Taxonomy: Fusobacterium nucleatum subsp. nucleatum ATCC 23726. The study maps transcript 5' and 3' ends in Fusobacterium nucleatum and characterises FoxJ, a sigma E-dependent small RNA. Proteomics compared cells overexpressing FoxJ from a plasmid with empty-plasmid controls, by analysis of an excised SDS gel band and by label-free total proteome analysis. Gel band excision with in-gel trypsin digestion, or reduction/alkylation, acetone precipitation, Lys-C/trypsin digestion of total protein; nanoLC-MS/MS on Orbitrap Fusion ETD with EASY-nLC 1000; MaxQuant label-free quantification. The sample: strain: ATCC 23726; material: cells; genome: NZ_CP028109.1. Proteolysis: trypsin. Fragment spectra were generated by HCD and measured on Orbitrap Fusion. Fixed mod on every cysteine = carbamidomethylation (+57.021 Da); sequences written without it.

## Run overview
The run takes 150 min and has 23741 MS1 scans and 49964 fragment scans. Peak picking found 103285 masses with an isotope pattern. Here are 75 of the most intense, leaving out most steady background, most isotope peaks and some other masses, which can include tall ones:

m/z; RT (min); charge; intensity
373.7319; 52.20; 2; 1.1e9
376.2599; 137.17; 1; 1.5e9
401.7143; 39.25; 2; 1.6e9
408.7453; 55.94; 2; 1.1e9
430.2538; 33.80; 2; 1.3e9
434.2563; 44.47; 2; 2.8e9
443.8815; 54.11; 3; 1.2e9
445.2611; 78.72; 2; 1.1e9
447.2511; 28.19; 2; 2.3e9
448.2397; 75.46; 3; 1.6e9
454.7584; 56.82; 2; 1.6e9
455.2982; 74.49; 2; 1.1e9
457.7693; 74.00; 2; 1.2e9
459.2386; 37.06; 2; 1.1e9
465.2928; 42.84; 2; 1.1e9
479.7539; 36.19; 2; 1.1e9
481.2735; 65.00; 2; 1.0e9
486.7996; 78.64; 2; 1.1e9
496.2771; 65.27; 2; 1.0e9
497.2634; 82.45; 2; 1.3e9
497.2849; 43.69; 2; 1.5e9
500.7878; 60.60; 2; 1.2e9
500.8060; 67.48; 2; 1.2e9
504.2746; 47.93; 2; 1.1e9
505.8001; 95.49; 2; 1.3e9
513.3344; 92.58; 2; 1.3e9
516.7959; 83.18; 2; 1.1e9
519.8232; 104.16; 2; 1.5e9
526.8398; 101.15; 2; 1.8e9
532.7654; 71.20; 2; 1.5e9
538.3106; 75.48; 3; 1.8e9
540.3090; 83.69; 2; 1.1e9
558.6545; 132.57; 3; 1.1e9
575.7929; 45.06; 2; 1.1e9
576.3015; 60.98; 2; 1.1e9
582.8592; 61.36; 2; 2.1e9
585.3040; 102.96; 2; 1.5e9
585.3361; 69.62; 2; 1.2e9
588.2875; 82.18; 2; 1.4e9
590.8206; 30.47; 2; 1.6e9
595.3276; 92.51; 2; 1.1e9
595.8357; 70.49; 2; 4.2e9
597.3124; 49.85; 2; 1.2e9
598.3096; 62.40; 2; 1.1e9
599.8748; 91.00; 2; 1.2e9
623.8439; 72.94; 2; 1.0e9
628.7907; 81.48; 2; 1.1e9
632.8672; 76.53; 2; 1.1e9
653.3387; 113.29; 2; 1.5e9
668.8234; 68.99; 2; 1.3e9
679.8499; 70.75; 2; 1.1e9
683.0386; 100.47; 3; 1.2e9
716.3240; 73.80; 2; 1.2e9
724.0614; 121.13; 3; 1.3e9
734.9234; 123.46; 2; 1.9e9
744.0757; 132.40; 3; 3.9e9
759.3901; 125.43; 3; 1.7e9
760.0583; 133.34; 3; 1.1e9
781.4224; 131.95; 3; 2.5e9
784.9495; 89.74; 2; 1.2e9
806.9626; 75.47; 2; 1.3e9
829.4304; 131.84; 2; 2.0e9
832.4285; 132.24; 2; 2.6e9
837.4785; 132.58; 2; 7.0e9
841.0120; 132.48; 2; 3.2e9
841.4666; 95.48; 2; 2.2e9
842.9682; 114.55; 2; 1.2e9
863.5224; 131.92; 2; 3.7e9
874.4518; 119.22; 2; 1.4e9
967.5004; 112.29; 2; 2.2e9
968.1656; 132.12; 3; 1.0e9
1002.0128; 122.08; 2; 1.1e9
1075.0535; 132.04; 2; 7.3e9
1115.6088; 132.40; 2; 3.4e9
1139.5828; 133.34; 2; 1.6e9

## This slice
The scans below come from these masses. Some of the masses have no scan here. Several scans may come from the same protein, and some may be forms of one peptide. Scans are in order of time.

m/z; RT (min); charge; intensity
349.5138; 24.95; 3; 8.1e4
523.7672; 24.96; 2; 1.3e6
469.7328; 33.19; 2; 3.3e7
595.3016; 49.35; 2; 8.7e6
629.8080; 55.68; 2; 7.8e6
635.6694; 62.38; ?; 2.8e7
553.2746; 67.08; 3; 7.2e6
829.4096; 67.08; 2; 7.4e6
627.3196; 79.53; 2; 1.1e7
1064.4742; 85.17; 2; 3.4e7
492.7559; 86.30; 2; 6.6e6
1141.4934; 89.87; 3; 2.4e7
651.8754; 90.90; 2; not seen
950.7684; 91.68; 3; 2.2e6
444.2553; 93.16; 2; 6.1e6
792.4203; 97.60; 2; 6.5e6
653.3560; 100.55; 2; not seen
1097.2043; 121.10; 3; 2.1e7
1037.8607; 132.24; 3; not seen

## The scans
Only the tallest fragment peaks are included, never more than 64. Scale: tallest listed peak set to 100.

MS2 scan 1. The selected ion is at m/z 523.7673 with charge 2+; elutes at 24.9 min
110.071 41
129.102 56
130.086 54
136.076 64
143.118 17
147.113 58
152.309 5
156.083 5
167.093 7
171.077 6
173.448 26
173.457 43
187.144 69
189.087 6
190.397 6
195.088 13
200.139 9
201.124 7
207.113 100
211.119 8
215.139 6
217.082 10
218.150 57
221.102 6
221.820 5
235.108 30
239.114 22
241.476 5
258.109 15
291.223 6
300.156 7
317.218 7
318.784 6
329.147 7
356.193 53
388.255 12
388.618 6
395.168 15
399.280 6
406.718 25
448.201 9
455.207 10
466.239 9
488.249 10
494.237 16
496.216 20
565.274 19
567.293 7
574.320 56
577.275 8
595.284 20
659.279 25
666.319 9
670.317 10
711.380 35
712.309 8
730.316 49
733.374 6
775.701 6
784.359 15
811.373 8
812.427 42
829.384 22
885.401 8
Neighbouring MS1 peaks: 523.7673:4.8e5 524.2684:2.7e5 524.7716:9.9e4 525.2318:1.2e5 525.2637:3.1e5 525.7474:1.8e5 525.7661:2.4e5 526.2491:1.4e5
Peptide matches:
  AYTHGEAVAK (99%)
Fragment ions:
147.113 → y1
218.150 → y2
317.218 → y3
388.255 → y4
574.320 → y6
711.380 → y7
356.193 → y7 2+
812.427 → y8
406.718 → y8 2+
488.249 → y9 2+
235.108 → b2
659.279 → b6
730.316 → b7
829.384 → b8
129.102 → y1-H2O
130.086 → y1-NH3
200.139 → y2-H2O
201.124 → y2-NH3
455.207 → b4-H2O
712.309 → b7-H2O
811.373 → b8-H2O
207.113 → a2
167.093 → int. HG-CO
195.088 → int. HG
211.119 → int. TH-CO
221.102 → int. TH-H2O
239.114 → int. TH
258.109 → int. GEA
300.156 → int. EAV
395.168 → int. HGEA
110.071 → Imm-H
136.076 → Imm-Y

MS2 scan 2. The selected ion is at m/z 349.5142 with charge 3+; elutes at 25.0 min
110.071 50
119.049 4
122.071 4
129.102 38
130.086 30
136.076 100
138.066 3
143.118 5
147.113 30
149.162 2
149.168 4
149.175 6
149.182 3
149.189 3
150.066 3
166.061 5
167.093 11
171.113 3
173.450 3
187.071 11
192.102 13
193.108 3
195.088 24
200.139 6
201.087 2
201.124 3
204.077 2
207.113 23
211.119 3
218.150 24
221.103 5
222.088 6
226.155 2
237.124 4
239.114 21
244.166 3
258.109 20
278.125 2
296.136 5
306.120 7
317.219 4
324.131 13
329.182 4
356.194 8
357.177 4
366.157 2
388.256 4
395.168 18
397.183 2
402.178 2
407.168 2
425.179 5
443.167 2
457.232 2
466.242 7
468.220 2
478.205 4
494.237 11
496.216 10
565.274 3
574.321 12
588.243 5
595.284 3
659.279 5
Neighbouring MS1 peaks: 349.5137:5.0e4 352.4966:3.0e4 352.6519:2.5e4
The same neutral mass as scan 1, in a different charge state and at about the same time. Recurring here: scan 1's b6, y1, y2, y3, y4, y6 and y7 2+.
Peptide matches:
  AYTHGEAVAK (99%)
Fragment ions:
147.113 → y1
218.150 → y2
317.219 → y3
388.256 → y4
574.321 → y6
356.194 → y7 2+
659.279 → b6
129.102 → y1-H2O
130.086 → y1-NH3
200.139 → y2-H2O
201.124 → y2-NH3
207.113 → a2
143.118 → int. AV-CO
167.093 → int. HG-CO
171.113 → int. AV
187.071 → int. GE
195.088 → int. HG
201.087 → int. EA
211.119 → int. TH-CO
221.103 → int. TH-H2O
239.114 → int. TH
258.109 → int. GEA
278.125 → int. THG-H2O
296.136 → int. THG
306.120 → int. HGE-H2O
324.131 → int. HGE
357.177 → int. GEAV
395.168 → int. HGEA
402.178 → int. YTH
425.179 → int. THGE
110.071 → Imm-H
136.076 → Imm-Y

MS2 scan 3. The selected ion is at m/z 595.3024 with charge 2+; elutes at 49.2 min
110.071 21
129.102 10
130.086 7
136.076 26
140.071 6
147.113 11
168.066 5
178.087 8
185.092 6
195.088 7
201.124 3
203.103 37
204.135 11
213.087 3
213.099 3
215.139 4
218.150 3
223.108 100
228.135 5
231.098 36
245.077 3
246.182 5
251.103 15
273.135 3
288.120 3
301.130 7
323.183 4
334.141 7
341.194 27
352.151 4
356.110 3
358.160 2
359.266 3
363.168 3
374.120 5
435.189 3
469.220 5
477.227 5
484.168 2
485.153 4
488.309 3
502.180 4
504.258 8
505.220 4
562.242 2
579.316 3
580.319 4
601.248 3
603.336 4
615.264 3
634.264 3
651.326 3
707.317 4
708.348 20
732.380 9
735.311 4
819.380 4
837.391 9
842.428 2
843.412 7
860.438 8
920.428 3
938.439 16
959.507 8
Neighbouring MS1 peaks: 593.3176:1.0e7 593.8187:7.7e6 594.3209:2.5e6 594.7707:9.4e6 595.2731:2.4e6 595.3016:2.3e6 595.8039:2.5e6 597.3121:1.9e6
Peptide matches:
  TEVQEDEIVK (99%)
Fragment ions:
147.113 → y1
246.182 → y2
359.266 → y3
488.309 → y4
603.336 → y5
732.380 → y6
860.438 → y7
959.507 → y8
231.098 → b2
129.102 → y1-H2O
130.086 → y1-NH3
842.428 → y7-H2O
843.412 → y7-NH3
213.087 → b2-H2O
203.103 → a2
356.110 → int. EDE-H2O
358.160 → int. DEI
374.120 → int. EDE
502.180 → int. QEDE
Further peaks fit a co-eluting peptide: SYTEGFYHGK/2 at m/z 594.77, with y2 204.135, b2 251.103, y3 341.194, b3 352.151, y4 504.258, y5 651.326, y6 708.348, y7 837.391, y8 938.439

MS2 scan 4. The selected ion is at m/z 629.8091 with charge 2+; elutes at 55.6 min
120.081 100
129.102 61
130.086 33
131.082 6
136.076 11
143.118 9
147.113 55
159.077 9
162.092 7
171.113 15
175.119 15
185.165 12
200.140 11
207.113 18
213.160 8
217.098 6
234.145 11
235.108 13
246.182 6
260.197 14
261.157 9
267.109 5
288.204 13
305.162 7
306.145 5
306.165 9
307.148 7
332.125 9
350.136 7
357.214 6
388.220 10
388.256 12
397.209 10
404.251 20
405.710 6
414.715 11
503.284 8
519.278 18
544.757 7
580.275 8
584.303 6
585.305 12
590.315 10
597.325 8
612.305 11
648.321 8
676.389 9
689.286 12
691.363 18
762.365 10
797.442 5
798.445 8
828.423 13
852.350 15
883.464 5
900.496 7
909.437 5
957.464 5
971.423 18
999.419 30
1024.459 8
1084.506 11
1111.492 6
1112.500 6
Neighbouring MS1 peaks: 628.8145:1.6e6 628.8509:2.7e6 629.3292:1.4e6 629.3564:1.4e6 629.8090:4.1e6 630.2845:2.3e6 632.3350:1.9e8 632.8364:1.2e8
Peptide matches:
  DSTNRDYFIK (70%)
Fragment ions:
147.113 → y1
260.197 → y2
689.286 → b6
852.350 → b7
999.419 → b8
1112.500 → b9
129.102 → y1-H2O
130.086 → y1-NH3
971.423 → a8
1084.506 → a9
120.081 → Imm-F
136.076 → Imm-Y

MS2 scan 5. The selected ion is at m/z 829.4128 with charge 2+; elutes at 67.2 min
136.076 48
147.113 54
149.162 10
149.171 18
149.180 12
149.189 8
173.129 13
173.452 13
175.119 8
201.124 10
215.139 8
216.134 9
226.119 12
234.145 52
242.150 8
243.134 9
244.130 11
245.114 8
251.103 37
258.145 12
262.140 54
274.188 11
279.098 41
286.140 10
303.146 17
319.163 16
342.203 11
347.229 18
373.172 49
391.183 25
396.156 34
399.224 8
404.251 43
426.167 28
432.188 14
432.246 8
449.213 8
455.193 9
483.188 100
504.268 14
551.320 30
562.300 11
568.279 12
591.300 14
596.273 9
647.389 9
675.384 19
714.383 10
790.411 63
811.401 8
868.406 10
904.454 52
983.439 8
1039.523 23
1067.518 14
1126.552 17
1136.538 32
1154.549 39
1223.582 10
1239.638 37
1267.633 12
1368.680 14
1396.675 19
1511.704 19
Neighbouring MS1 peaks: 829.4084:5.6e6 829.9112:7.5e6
Peptide matches:
  YREIIDNYSIEDK (90%)
Fragment ions:
147.113 → y1
262.140 → y2
391.183 → y3
504.268 → y4
591.300 → y5
868.406 → y7
983.439 → y8
449.213 → b3
562.300 → b4
675.384 → b5
790.411 → b6
904.454 → b7
1067.518 → b8
1154.549 → b9
1267.633 → b10
1396.675 → b11
1511.704 → b12
244.130 → y2-H2O
245.114 → y2-NH3
373.172 → y3-H2O
303.146 → b2-NH3
432.188 → b3-NH3
1136.538 → b9-H2O
647.389 → a5
1039.523 → a8
1126.552 → a9
1239.638 → a10
1368.680 → a11
173.129 → int. SI-CO
201.124 → int. SI
215.139 → int. EI-CO
243.134 → int. EI
251.103 → int. YS
342.203 → int. IID
136.076 → Imm-Y

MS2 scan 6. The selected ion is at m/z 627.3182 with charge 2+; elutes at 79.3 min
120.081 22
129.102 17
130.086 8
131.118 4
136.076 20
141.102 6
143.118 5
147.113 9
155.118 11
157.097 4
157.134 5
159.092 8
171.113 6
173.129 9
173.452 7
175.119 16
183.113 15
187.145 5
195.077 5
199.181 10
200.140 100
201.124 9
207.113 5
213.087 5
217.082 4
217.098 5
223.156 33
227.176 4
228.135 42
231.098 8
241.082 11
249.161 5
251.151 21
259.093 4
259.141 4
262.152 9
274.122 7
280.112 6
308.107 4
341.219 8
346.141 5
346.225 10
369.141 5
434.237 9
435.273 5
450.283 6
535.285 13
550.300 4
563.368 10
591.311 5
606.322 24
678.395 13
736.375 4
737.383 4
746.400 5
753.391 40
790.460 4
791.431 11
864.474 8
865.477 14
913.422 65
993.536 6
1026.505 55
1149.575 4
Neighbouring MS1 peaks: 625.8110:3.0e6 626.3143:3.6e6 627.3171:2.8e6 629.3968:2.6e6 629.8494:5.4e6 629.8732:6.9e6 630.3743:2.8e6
Peptide matches:
  NIICFATSATR (99%)
Fragment ions:
175.119 → y1
434.237 → y4
535.285 → y5
606.322 → y6
753.391 → y7
913.422 → y8
1026.505 → y9
228.135 → b2
341.219 → b3
259.141 → y2-NH3
200.140 → a2
199.181 → int. II-CO
227.176 → int. II
274.122 → int. IC
280.112 → int. CF-CO
308.107 → int. CF
120.081 → Imm-F
Further peaks fit a co-eluting peptide: EEQWDIFRK/2 at m/z 625.81, with y1 147.113, b2 259.093, y3 450.283, y4 563.368, y5 678.395, y6 864.474

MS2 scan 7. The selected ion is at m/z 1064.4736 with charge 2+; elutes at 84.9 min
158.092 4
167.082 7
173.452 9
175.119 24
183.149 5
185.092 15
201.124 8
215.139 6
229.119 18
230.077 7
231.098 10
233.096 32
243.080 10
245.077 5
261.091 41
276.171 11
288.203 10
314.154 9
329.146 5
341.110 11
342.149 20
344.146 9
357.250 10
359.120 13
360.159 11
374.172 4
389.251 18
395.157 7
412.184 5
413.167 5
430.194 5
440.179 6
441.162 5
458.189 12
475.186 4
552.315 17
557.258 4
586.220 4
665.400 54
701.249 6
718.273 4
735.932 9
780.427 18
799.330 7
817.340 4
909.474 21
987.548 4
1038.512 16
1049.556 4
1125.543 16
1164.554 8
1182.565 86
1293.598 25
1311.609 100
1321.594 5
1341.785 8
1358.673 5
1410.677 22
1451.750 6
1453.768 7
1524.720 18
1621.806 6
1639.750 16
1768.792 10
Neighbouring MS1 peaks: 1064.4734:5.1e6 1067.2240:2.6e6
Peptide matches:
  EMVEDNVEGSEEDLYTLR (99%)
Fragment ions:
175.119 → y1
288.203 → y2
389.251 → y3
552.315 → y4
665.400 → y5
780.427 → y6
909.474 → y7
1038.512 → y8
1125.543 → y9
1182.565 → y10
1311.609 → y11
1410.677 → y12
1524.720 → y13
1639.750 → y14
1768.792 → y15
261.091 → b2
360.159 → b3
718.273 → b6
817.340 → b7
158.092 → y1-NH3
1164.554 → y10-H2O
1293.598 → y11-H2O
243.080 → b2-H2O
342.149 → b3-H2O
586.220 → b5-H2O
701.249 → b6-NH3
799.330 → b7-H2O
233.096 → a2
201.124 → int. VE-CO
215.139 → int. TL
229.119 → int. VE
230.077 → int. DN
245.077 → int. ED
329.146 → int. DNV
341.110 → int. EDN-H2O
344.146 → int. VED
359.120 → int. EDN
458.189 → int. VEDN
475.186 → int. MVED

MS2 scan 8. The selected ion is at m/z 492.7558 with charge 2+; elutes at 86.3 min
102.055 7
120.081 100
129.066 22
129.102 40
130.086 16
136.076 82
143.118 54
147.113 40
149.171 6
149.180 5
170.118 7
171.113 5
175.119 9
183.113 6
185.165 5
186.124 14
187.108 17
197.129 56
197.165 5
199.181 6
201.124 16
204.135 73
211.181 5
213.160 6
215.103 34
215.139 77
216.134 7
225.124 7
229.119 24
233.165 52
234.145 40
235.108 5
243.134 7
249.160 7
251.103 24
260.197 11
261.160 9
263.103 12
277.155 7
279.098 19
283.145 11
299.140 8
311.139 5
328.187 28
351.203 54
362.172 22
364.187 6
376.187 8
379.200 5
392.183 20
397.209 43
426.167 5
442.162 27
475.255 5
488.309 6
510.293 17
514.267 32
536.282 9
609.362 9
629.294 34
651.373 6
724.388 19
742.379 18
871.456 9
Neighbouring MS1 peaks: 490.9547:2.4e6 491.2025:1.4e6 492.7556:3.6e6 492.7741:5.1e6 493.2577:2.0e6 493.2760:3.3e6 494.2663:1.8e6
Peptide matches:
  EILDYFGK (99%)
Fragment ions:
147.113 → y1
204.135 → y2
351.203 → y3
514.267 → y4
629.294 → y5
742.379 → y6
243.134 → b2
129.102 → y1-H2O
130.086 → y1-NH3
186.124 → y2-H2O
187.108 → y2-NH3
225.124 → b2-H2O
102.055 → a1
215.139 → a2
201.124 → int. LD-CO
229.119 → int. LD
251.103 → int. DY-CO
279.098 → int. DY
283.145 → int. YF-CO
311.139 → int. YF
392.183 → int. LDY
426.167 → int. DYF
120.081 → Imm-F
136.076 → Imm-Y
Further peaks fit a co-eluting peptide: LFDVLYSK/2 at m/z 492.77, with y2 234.145, b2 261.160, b3 376.187, y3 397.209, b4 475.255, y4 510.293, y5 609.362, y6 724.388, y7 871.456

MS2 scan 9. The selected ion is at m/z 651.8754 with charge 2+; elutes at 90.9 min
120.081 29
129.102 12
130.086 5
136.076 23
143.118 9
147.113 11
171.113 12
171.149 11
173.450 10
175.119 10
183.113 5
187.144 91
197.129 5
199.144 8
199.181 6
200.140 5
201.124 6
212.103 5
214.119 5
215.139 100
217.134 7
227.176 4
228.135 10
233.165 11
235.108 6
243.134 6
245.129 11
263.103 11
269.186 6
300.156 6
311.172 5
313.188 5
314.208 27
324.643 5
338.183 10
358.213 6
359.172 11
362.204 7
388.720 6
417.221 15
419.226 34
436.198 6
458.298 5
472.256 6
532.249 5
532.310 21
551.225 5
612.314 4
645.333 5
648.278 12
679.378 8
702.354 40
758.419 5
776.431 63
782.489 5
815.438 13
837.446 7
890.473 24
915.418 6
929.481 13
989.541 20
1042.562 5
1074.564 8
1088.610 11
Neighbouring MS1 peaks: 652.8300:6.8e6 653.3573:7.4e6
Peptide matches:
  TLVVNPFIGGSAK (99%)
Fragment ions:
147.113 → y1
362.204 → y4
419.226 → y5
532.310 → y6
679.378 → y7
776.431 → y8
388.720 → y8 2+
890.473 → y9
989.541 → y10
1088.610 → y11
215.139 → b2
314.208 → b3
129.102 → y1-H2O
130.086 → y1-NH3
200.140 → y2-H2O
201.124 → y2-NH3
758.419 → y8-H2O
197.129 → b2-H2O
187.144 → a2
143.118 → int. IG-CO
171.113 → int. IG
171.149 → int. VV-CO
199.144 → int. VV
212.103 → int. NP
214.119 → int. VN
217.134 → int. PF-CO
228.135 → int. IGG
245.129 → int. PF
311.172 → int. VNP
313.188 → int. VVN
358.213 → int. PFI
359.172 → int. NPF
472.256 → int. NPFI
120.081 → Imm-F

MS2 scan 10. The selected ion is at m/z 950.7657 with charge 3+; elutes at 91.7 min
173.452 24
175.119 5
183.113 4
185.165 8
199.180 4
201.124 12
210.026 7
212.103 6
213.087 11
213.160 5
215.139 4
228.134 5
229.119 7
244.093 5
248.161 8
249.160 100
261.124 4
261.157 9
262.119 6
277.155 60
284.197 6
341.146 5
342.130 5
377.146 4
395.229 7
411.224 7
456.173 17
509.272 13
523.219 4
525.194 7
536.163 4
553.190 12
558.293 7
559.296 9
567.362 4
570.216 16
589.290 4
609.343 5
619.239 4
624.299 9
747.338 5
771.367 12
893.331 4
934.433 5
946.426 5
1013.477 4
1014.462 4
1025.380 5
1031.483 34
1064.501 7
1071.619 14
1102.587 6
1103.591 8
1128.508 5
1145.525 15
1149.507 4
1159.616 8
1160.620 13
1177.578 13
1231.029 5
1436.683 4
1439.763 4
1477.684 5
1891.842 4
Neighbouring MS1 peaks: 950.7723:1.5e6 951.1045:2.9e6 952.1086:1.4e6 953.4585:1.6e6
Peptide matches:
  YIIPDENNPNEDYKNPYFDNFTK (99%)
Fragment ions:
248.161 → y2
395.229 → y3
509.272 → y4
624.299 → y5
771.367 → y6
934.433 → y7
1031.483 → y8
1145.525 → y9
1436.683 → y11
1891.842 → y15
946.426 → y15 2+
1231.029 → y20 2+
277.155 → b2
1013.477 → y8-H2O
1014.462 → y8-NH3
1128.508 → y9-NH3
249.160 → a2
212.103 → int. NP
213.087 → int. PD
244.093 → int. EN
261.124 → int. PY
262.119 → int. NF
341.146 → int. PNE
342.130 → int. PDE
377.146 → int. FDN
456.173 → int. PDEN
523.219 → int. PYFD
570.216 → int. PDENN
619.239 → int. PNEDY

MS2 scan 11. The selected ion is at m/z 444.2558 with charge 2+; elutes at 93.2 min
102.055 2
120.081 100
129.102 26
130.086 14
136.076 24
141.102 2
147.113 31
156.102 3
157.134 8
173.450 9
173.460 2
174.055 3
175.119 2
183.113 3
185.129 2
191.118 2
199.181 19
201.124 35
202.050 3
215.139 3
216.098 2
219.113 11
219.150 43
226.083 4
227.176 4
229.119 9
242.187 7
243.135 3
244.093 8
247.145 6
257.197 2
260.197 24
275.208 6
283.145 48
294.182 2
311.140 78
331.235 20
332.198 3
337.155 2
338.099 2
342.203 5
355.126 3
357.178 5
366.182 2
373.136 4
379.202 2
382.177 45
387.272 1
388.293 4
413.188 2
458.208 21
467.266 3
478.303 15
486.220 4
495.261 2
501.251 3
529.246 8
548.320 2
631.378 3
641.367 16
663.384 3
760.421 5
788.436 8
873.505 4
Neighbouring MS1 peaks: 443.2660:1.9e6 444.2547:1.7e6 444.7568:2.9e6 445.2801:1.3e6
Peptide matches:
  VFYFAIK (99%)
Fragment ions:
147.113 → y1
260.197 → y2
331.235 → y3
478.303 → y4
641.367 → y5
788.436 → y6
247.145 → b2
129.102 → y1-H2O
130.086 → y1-NH3
242.187 → y2-H2O
219.150 → a2
157.134 → int. AI-CO
185.129 → int. AI
191.118 → int. FA-CO
219.113 → int. FA
283.145 → int. FY-CO
311.140 → int. FY
332.198 → int. FAI
382.177 → int. YFA
458.208 → int. FYF
495.261 → int. YFAI
529.246 → int. FYFA
120.081 → Imm-F
136.076 → Imm-Y
Further peaks fit a co-eluting peptide: LLDILENELKK/3 at m/z 443.27, with b2 227.176, y2 275.208, b3 342.203, y3 388.293, y5 631.378, y6 760.421, y7 873.505

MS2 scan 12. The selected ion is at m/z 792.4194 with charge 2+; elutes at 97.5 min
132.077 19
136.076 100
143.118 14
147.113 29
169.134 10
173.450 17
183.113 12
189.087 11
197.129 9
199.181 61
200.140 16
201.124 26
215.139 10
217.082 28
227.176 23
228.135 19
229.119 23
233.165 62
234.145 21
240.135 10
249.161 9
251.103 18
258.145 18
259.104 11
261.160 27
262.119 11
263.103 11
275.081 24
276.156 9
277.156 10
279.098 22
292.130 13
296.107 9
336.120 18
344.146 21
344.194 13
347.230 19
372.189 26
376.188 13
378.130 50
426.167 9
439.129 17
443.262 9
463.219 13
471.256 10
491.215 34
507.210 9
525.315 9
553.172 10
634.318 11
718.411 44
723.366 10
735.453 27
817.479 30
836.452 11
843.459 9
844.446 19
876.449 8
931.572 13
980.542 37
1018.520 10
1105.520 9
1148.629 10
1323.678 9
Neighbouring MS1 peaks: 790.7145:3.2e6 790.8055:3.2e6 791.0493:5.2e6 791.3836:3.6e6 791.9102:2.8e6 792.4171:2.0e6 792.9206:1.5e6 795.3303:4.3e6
Peptide matches:
  IFDDIYVGSNIISK (99%)
Fragment ions:
147.113 → y1
234.145 → y2
347.230 → y3
718.411 → y7
817.479 → y8
980.542 → y9
1323.678 → y12
261.160 → b2
376.188 → b3
491.215 → b4
233.165 → a2
463.219 → a4
259.104 → int. GSN
344.146 → int. DDI
372.189 → int. GSNI
378.130 → int. FDD
507.210 → int. DDIY
136.076 → Imm-Y
Further peaks fit a co-eluting peptide: DGYVALQLGFDEKK/2 at m/z 791.91, with b3 336.120, y6 723.366, y7 836.452, y10 1148.629

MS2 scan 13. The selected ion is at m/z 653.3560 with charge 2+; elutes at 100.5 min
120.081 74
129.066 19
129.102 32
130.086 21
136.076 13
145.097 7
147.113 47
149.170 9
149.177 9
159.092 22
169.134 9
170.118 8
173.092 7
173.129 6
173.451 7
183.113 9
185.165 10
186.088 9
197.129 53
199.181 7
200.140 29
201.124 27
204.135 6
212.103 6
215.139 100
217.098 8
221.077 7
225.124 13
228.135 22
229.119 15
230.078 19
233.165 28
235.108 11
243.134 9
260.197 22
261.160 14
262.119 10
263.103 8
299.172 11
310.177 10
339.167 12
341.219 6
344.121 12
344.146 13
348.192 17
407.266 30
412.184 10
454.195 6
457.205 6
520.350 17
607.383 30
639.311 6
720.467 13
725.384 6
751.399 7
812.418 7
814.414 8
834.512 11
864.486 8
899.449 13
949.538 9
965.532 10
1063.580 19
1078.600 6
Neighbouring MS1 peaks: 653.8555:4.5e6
Peptide matches:
  EINDNLSLFIK (99%)
Fragment ions:
147.113 → y1
260.197 → y2
407.266 → y3
520.350 → y4
607.383 → y5
720.467 → y6
834.512 → y7
949.538 → y8
1063.580 → y9
243.134 → b2
899.449 → b8
129.102 → y1-H2O
130.086 → y1-NH3
225.124 → b2-H2O
339.167 → b3-H2O
454.195 → b4-H2O
215.139 → a2
173.129 → int. LS-CO
183.113 → int. LS-H2O
200.140 → int. IN-CO
201.124 → int. LS
228.135 → int. IN
230.078 → int. ND
233.165 → int. LF-CO
261.160 → int. LF
344.121 → int. NDN
348.192 → int. SLF
457.205 → int. INDN
120.081 → Imm-F

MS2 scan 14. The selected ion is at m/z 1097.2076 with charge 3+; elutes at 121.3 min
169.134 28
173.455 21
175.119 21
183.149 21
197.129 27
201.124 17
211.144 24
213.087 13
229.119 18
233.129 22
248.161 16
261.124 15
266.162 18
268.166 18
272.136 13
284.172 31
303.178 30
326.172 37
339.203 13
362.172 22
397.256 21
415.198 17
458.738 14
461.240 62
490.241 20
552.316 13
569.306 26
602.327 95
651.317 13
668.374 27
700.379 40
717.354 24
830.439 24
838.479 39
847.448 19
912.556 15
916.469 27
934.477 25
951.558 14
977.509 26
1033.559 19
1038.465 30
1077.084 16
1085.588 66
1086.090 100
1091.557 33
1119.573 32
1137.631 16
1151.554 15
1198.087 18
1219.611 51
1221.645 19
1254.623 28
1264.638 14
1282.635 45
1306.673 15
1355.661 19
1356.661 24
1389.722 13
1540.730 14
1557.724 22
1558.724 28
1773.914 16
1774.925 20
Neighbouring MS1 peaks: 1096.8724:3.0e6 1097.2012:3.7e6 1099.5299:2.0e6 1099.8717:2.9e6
Peptide matches:
  IPYTAFAGNESTPVDKKDTYNFLDGLEQR (90%)
Fragment ions:
175.119 → y1
303.178 → y2
602.327 → y5
717.354 → y6
830.439 → y7
977.509 → y8
1091.557 → y9
1254.623 → y10
1355.661 → y11
211.144 → b2
415.198 → y3-NH3
183.149 → a2
362.172 → int. PYT
651.317 → int. PYTAFA
1356.661 → y11 13C

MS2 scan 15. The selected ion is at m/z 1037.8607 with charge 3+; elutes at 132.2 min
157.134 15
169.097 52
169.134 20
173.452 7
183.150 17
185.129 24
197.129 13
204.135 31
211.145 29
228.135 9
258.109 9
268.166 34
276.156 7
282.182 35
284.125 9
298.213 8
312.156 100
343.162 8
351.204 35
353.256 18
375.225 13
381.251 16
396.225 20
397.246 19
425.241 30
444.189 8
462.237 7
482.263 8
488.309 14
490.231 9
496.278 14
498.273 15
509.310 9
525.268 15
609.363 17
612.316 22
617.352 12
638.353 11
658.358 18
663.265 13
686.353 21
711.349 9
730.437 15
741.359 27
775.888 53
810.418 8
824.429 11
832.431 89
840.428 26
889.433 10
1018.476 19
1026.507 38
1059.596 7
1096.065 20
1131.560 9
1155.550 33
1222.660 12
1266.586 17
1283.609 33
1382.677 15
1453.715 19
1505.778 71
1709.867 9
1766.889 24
Peptide matches: no peptide assigned

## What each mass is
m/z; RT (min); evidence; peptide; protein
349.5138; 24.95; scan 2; AYTHGEAVAK; aroB
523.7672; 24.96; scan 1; AYTHGEAVAK; aroB
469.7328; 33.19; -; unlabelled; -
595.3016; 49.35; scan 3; TEVQEDEIVK; aroB
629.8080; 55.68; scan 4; DSTNRDYFIK (uncertain); aroB, if the peptide is right
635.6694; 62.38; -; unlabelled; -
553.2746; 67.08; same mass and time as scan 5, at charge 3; YREIIDNYSIEDK; aroB
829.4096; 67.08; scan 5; YREIIDNYSIEDK; aroB
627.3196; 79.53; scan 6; NIICFATSATR; aroB
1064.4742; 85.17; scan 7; EMVEDNVEGSEEDLYTLR; Na+/H+ antiporter family protein (D5RCR7)
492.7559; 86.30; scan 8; EILDYFGK; aroB
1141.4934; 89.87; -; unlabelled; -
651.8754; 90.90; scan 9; TLVVNPFIGGSAK; Heptosyltransferase (D5RFS8)
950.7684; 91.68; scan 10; YIIPDENNPNEDYKNPYFDNFTK; Heptosyltransferase (D5RFS8)
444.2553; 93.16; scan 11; VFYFAIK; aroB
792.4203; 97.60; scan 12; IFDDIYVGSNIISK; aroB
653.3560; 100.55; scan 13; EINDNLSLFIK; aroB
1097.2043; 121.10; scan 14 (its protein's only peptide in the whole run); IPYTAFAGNESTPVDKKDTYNFLDGLEQR; Autotransporter-associated N-terminal domain-containing protein (A0A3P1VKZ7) (rests on one peptide)
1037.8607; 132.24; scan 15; unlabelled; -

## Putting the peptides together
- Scans 1, 2, 3, 5, 6, 8, 11, 12 and 13: 8 peptides of 3-dehydroquinate synthase (aroB, D5REB2). These scans cover residues 4-17, 54-60, 252-261, 334-343, 418-441, 598-608 and 635-642 of its 664 residues. Scan 4 may belong here too.
- Scans 9 and 10: 2 peptides of Heptosyltransferase (HMPREF0397_2063, D5RFS8). These scans cover residues 178-190 and 302-324 of its 339 residues.